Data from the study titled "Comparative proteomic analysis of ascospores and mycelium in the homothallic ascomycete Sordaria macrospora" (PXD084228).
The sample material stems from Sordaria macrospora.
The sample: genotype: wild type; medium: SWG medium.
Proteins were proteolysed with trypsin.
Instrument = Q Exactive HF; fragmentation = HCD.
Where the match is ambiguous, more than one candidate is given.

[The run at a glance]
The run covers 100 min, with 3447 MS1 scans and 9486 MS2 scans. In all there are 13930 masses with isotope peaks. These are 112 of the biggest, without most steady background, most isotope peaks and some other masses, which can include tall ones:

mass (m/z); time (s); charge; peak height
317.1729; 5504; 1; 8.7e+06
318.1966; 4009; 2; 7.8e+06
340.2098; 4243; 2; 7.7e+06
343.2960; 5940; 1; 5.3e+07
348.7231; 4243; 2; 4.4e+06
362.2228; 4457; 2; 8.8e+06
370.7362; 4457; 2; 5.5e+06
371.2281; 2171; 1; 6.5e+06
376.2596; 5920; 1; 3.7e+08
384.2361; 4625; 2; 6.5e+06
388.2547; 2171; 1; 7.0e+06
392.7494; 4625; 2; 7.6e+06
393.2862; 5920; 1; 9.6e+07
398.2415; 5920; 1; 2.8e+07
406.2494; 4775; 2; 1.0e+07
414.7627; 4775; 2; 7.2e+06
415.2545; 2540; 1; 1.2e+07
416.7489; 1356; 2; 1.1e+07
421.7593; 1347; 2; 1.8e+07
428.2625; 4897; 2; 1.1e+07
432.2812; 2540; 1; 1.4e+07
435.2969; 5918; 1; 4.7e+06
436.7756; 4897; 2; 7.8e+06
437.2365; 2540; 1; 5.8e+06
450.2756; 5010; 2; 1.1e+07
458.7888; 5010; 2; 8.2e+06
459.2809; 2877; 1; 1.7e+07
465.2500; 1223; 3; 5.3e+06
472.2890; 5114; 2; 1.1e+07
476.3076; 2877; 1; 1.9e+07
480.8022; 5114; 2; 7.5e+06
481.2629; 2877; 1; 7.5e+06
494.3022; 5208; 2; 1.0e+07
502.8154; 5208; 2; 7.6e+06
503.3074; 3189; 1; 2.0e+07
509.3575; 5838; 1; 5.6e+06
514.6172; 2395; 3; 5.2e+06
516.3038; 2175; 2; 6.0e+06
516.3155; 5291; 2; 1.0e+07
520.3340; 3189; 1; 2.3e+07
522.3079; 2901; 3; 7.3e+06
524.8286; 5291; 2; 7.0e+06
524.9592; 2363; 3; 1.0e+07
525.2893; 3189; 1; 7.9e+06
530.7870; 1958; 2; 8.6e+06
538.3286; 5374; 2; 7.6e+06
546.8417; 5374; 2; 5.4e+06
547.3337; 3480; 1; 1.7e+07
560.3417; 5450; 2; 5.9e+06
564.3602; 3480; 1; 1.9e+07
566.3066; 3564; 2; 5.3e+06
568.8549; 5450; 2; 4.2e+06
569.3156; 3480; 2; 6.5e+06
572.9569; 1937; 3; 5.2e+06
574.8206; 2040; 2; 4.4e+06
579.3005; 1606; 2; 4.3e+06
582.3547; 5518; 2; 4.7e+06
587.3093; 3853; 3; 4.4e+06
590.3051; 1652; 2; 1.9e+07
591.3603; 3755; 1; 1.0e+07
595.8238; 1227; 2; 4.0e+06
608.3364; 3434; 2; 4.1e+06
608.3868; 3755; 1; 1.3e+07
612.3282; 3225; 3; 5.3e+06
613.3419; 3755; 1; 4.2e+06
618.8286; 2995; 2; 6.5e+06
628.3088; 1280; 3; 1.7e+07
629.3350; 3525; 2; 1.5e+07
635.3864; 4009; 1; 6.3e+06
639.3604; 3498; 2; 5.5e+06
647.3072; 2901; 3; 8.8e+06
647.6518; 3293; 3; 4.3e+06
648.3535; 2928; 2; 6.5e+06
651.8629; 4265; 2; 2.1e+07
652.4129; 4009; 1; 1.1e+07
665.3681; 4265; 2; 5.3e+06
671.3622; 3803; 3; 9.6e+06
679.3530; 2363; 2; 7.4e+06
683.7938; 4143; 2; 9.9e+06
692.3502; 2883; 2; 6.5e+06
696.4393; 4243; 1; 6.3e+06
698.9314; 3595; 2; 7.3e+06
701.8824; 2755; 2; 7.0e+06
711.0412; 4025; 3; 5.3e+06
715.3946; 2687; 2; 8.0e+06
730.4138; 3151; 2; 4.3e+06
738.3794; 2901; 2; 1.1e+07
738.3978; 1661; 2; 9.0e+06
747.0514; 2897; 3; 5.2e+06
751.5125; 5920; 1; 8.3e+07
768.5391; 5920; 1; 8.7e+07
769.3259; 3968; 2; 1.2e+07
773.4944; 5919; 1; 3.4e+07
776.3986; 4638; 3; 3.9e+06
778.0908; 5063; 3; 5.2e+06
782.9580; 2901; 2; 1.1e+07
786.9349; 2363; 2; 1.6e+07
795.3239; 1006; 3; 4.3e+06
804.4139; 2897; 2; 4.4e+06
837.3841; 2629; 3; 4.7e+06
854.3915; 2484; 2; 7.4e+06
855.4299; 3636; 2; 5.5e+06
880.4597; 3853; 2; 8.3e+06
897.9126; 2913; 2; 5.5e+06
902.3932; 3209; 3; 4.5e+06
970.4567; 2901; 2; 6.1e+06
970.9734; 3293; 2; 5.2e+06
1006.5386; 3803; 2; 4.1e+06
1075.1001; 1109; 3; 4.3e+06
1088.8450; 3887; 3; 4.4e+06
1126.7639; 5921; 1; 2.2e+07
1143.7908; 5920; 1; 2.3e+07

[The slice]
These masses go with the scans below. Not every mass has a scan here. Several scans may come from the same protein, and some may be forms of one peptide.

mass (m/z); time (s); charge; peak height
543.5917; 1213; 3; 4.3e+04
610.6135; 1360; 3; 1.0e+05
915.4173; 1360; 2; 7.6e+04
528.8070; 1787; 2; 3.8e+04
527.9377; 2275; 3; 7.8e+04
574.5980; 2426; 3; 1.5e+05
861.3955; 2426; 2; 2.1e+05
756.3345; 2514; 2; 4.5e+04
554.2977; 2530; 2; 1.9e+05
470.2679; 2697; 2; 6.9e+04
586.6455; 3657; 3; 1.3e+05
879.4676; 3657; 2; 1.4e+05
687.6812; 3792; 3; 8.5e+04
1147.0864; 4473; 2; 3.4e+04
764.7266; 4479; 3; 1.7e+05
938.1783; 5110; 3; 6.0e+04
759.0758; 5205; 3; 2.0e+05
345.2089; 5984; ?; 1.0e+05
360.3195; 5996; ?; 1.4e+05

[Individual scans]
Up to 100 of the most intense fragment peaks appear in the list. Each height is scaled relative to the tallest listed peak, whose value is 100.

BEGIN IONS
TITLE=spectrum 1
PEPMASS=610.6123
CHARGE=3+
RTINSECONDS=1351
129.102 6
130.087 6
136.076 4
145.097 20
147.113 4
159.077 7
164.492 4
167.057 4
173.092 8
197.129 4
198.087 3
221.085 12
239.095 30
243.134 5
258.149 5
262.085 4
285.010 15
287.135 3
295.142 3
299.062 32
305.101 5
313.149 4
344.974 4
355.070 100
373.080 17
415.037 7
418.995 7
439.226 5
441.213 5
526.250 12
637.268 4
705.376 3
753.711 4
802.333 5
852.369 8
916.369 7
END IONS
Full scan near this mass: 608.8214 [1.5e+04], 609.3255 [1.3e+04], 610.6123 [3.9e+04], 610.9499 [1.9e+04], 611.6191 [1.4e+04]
Top candidate: TASAQLEGGVNM(+15.99)ESYEK
P(correct): 90%
Next best: n/a
Peaks accounted for: 147.113 y1 +K; 439.226 y3 +YE; 526.250 y4 +S; 802.333 y6 +M(+15.99)E; 916.369 y7 +N; 173.092 b2 +TA; 129.102 y1-H2O; 130.087 y1-NH3; 258.149 y2-H2O; 852.369 y7-CH4SO; 313.149 b4-H2O; 441.213 b5-H2O; 145.097 a2; 287.135 internal SAQ; 136.076 imm. Y

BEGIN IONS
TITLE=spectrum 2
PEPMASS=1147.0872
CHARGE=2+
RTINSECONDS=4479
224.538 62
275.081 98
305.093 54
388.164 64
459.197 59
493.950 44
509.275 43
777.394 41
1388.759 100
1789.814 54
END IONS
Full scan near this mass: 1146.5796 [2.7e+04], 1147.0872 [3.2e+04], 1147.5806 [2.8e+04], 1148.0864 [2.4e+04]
Top candidate: NC(+57.02)IASSASIASNLLLC(+57.02)DELLK via the M+1 peak
P(correct): 90%
Next best: n/a
Peaks accounted for: 777.394 y6; 1388.759 y12; 275.081 b2 +NC(+57.02); 388.164 b3 +I; 459.197 b4 +A

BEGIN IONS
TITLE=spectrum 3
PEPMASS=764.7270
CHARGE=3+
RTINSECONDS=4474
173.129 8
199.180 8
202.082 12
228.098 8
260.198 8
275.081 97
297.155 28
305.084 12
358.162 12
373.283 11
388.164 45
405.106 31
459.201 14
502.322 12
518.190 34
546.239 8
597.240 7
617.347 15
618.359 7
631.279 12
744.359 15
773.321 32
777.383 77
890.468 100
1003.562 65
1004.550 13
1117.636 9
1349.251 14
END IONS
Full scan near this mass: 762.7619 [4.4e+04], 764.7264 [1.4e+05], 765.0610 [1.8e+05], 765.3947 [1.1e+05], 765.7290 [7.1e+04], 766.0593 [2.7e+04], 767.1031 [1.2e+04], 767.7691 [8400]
Top candidate: NC(+57.02)IASSASIASNLLLC(+57.02)DELLK
P(correct): 99%
Next best: n/a
Peaks accounted for: 260.198 y2 +LK; 373.283 y3 +L; 502.322 y4 +E; 617.347 y5 +D; 777.383 y6 +C(+57.02); 890.468 y7 +L; 1003.562 y8 +L; 275.081 b2 +NC(+57.02); 388.164 b3 +I; 459.201 b4 +A; 546.239 b5 +S; 773.321 b8-H2O; 202.082 internal SN; 358.162 internal DEL; 405.106 internal C(+57.02)DE; 518.190 internal LC(+57.02)DE

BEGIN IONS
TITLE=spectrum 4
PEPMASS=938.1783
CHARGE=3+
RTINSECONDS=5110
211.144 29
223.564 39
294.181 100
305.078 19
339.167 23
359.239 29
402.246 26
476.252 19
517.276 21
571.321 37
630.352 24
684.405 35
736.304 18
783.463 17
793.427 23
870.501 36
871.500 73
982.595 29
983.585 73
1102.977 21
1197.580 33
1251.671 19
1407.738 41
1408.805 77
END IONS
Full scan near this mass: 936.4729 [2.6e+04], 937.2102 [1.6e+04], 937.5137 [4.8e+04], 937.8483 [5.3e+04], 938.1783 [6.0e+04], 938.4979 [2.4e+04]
Top candidate: unidentified

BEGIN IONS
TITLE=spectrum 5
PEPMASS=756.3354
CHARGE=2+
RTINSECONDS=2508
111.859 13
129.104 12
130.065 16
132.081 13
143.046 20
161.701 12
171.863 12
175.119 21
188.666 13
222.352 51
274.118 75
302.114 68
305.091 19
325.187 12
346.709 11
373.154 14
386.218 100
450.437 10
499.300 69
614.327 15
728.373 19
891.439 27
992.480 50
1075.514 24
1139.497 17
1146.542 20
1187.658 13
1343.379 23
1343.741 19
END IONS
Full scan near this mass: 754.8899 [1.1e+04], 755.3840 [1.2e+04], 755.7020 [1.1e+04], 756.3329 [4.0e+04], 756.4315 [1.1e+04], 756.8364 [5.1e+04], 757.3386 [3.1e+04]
Top candidate: DWAM(+15.99)TYNDLPNR
P(correct): 99%
Next best: n/a
Peaks accounted for: 175.119 y1 +R; 386.218 y3 +PN; 499.300 y4 +L; 614.327 y5 +D; 728.373 y6 +N; 891.439 y7 +Y; 992.480 y8 +T; 1139.497 y9 +M(+15.99); 302.114 b2 +DW; 373.154 b3 +A; 1075.514 y9-CH4SO; 274.118 a2; 325.187 internal LPN

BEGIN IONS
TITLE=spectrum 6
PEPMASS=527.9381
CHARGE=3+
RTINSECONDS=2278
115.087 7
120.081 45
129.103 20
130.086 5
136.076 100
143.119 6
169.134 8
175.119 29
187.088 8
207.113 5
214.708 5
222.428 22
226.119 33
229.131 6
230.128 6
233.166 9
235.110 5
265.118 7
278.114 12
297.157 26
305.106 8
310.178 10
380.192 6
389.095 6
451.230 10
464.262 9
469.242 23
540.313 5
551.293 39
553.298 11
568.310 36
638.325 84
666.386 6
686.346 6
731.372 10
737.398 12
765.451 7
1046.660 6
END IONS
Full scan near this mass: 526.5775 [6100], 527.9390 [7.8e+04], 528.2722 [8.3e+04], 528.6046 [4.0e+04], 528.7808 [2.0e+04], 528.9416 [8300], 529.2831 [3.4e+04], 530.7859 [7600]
Top candidate: PQATAVYNVSSFAAR
P(correct): 99%
Next best: n/a
Peaks accounted for: 175.119 y1 +R; 464.262 y4 +FAA; 551.293 y5 +S; 638.325 y6 +S; 737.398 y7 +V; 226.119 b2 +PQ; 297.157 b3 +A; 469.242 b5 +TA; 568.310 b6 +V; 731.372 b7 +Y; 229.131 y2-NH3; 380.192 b4-H2O; 451.230 b5-H2O; 540.313 a6; 207.113 internal SF-CO; 235.110 internal SF; 278.114 internal YN; 120.081 imm. F; 136.076 imm. Y

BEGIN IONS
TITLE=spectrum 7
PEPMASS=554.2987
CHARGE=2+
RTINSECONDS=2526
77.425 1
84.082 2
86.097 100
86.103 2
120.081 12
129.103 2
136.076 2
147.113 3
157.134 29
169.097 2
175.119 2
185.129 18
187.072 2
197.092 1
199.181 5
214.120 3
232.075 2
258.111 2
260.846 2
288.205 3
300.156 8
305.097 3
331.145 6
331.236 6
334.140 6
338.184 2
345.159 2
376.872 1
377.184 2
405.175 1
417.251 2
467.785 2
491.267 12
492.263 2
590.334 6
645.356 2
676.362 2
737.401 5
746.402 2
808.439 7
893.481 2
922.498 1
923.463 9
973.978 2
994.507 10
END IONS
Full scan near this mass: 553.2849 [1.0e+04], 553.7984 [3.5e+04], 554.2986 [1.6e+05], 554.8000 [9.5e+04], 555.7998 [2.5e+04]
Top candidate: IADAFVC(+57.02)ALK
P(correct): 99%
Next best: n/a
Peaks accounted for: 147.113 y1 +K; 331.236 y3 +AL; 491.267 y4 +C(+57.02); 590.334 y5 +V; 737.401 y6 +F; 808.439 y7 +A; 923.463 y8 +D; 994.507 y9 +A; 185.129 b2 +IA; 300.156 b3 +D; 129.103 y1-H2O; 157.134 a2; 187.072 internal AD; 232.075 internal C(+57.02)A; 258.111 internal ADA; 331.145 internal VC(+57.02)A; 334.140 internal DAF; 345.159 internal C(+57.02)AL; 405.175 internal ADAF; 84.082 imm. K-NH3; 86.097 imm. L/I; 120.081 imm. F

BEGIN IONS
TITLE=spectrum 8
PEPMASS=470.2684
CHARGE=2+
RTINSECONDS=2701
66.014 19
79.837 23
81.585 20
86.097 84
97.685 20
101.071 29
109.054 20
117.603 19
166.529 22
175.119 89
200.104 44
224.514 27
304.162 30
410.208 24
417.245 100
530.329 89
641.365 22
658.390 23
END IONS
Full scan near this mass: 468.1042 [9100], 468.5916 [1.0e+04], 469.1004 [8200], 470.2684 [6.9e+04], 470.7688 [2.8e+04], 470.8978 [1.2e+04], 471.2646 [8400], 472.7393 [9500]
Top candidate: (-17.03)-QVAQIIER
P(correct): 99%
Next best: n/a
Peaks accounted for: 175.119 y1 +R; 304.162 y2 +E; 417.245 y3 +I; 530.329 y4 +I; 658.390 y5 +Q; 410.208 b4; 641.365 y5-NH3; 200.104 internal AQ; 86.097 imm. L/I; 101.071 imm. Q

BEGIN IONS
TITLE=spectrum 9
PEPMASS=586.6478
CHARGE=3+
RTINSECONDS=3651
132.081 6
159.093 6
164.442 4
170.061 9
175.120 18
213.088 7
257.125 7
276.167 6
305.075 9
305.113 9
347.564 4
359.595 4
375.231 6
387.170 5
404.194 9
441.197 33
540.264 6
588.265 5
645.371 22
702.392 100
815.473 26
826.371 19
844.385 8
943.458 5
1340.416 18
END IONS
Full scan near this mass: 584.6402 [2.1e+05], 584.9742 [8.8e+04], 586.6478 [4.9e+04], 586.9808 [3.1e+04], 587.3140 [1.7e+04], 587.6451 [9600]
Top candidate: QQFPDLDVIGGNVVTR
P(correct): 99%
Next best: n/a
Peaks accounted for: 175.120 y1 +R; 276.167 y2 +T; 375.231 y3 +V; 645.371 y6 +GNV; 702.392 y7 +G; 815.473 y8 +I; 257.125 b2 +QQ; 404.194 b3 +F; 844.385 b7; 943.458 b8 +V; 387.170 b3-NH3; 826.371 b7-H2O; 213.088 internal PD; 441.197 internal PDLD; 540.264 internal PDLDV

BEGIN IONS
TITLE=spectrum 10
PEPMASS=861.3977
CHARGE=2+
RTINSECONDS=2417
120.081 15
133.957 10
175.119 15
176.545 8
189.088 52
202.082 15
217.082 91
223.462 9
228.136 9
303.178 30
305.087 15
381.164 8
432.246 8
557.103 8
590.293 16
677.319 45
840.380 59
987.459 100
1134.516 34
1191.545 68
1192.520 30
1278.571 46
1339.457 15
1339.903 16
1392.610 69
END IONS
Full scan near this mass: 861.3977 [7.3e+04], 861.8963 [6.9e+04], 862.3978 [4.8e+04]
Top candidate: SEINSGFFYSSAEQR
P(correct): 99%
Next best: n/a
Peaks accounted for: 175.119 y1 +R; 303.178 y2 +Q; 590.293 y5 +SAE; 677.319 y6 +S; 840.380 y7 +Y; 987.459 y8 +F; 1134.516 y9 +F; 1191.545 y10 +G; 1278.571 y11 +S; 1392.610 y12 +N; 217.082 b2 +SE; 189.088 a2; 202.082 internal NS; 228.136 internal IN; 120.081 imm. F

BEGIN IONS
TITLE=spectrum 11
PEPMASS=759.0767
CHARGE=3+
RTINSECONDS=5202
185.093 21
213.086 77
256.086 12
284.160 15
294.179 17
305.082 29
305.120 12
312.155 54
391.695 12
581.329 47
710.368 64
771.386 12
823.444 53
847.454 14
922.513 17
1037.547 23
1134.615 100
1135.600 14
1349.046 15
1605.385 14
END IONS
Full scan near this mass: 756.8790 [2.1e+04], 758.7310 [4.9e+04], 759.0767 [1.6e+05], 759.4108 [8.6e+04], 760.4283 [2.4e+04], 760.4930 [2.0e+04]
Top candidate: not identified

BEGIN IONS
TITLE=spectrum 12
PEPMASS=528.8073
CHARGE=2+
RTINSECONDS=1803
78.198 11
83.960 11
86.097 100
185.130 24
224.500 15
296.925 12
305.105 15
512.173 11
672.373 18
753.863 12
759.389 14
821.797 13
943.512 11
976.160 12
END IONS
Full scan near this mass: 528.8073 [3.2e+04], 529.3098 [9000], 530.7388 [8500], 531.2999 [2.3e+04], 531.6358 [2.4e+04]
Top candidate: LAISPSEAIR
P(correct): 90%
Next best: n/a
Peaks accounted for: 672.373 y6; 759.389 y7 +S; 943.512 y9 +AI; 185.130 b2 +LA; 86.097 imm. L/I

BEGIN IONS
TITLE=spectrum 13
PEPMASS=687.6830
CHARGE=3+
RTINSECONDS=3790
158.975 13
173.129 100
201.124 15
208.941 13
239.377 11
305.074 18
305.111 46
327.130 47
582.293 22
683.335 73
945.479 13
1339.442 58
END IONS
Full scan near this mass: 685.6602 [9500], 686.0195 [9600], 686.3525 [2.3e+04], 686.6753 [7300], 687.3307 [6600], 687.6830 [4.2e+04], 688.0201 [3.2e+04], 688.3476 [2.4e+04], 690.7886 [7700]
Top candidate: SIPDNWTPPGTLVTSFSNK
P(correct): 60%
Next best: n/a
Peaks accounted for: 582.293 y5; 683.335 y6 +T; 201.124 b2 +SI; 173.129 a2; 327.130 internal PDN

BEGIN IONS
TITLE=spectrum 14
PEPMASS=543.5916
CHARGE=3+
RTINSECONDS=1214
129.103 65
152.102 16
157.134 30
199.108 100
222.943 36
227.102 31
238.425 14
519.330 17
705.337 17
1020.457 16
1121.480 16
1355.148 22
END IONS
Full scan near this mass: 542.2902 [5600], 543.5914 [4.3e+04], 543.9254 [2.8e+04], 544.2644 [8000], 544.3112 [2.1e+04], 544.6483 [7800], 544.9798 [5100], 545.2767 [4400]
Top candidate: ALPEPTAEDEHTYR
P(correct): 60%
Next best: n/a
Peaks accounted for: 705.337 y5; 1020.457 y8 +AED; 1121.480 y9 +T; 157.134 a2

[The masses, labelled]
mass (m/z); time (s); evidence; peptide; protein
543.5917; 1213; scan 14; ALPEPTAEDEHTYR (uncertain); Histone acetyltransferase type B catalytic subunit (A0A8S9A613), if the peptide is right
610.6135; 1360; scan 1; TASAQLEGGVNM(+15.99)ESYEK; Inosine-5'-monophosphate dehydrogenase (A0A8S8ZTT4)
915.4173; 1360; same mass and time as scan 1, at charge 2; TASAQLEGGVNM(+15.99)ESYEK; Inosine-5'-monophosphate dehydrogenase (A0A8S8ZTT4)
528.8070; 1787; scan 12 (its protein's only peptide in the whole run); LAISPSEAIR; Small ribosomal subunit protein uS4m (A0A8S8ZWW5) (rests on one peptide)
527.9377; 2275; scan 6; PQATAVYNVSSFAAR; Inosine-5'-monophosphate dehydrogenase (A0A8S8ZTT4)
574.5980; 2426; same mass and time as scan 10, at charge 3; SEINSGFFYSSAEQR; T-complex protein 1 subunit zeta (A0A8S8ZLC5)
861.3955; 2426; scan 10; SEINSGFFYSSAEQR; T-complex protein 1 subunit zeta (A0A8S8ZLC5)
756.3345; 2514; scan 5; DWAM(+15.99)TYNDLPNR; Phosphoacetylglucosamine mutase (A0A8S8ZSI7)
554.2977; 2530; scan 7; IADAFVC(+57.02)ALK; Phosphoacetylglucosamine mutase (A0A8S8ZSI7)
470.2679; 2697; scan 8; (-17.03)-QVAQIIER; Phosphoacetylglucosamine mutase (A0A8S8ZSI7)
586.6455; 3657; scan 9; QQFPDLDVIGGNVVTR; Inosine-5'-monophosphate dehydrogenase (A0A8S8ZTT4)
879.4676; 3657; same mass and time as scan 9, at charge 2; QQFPDLDVIGGNVVTR; Inosine-5'-monophosphate dehydrogenase (A0A8S8ZTT4)
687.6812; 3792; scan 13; SIPDNWTPPGTLVTSFSNK (uncertain); Histone acetyltransferase type B catalytic subunit (A0A8S9A613), if the peptide is right
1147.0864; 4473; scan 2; NC(+57.02)IASSASIASNLLLC(+57.02)DELLK via the M+1 peak; T-complex protein 1 subunit zeta (A0A8S8ZLC5)
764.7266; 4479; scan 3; NC(+57.02)IASSASIASNLLLC(+57.02)DELLK; T-complex protein 1 subunit zeta (A0A8S8ZLC5)
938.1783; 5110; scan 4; unknown; -
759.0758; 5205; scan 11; unknown; -
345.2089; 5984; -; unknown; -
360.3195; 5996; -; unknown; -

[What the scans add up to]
- Scans 1, 6 and 9: 3 peptides of Inosine-5'-monophosphate dehydrogenase (SMACR_02848, A0A8S8ZTT4). These scans cover residues 301-316, 351-365 and 516-532 of its 536 residues.
- Scans 2, 3 and 10: 2 peptides of T-complex protein 1 subunit zeta (SMACR_06051, A0A8S8ZLC5). These scans cover residues 242-256 and 505-525 of its 544 residues.
- Scans 5, 7 and 8: 3 peptides of Phosphoacetylglucosamine mutase (SMACR_05188, A0A8S8ZSI7). These scans cover residues 197-206, 451-462 and 534-541 of its 547 residues.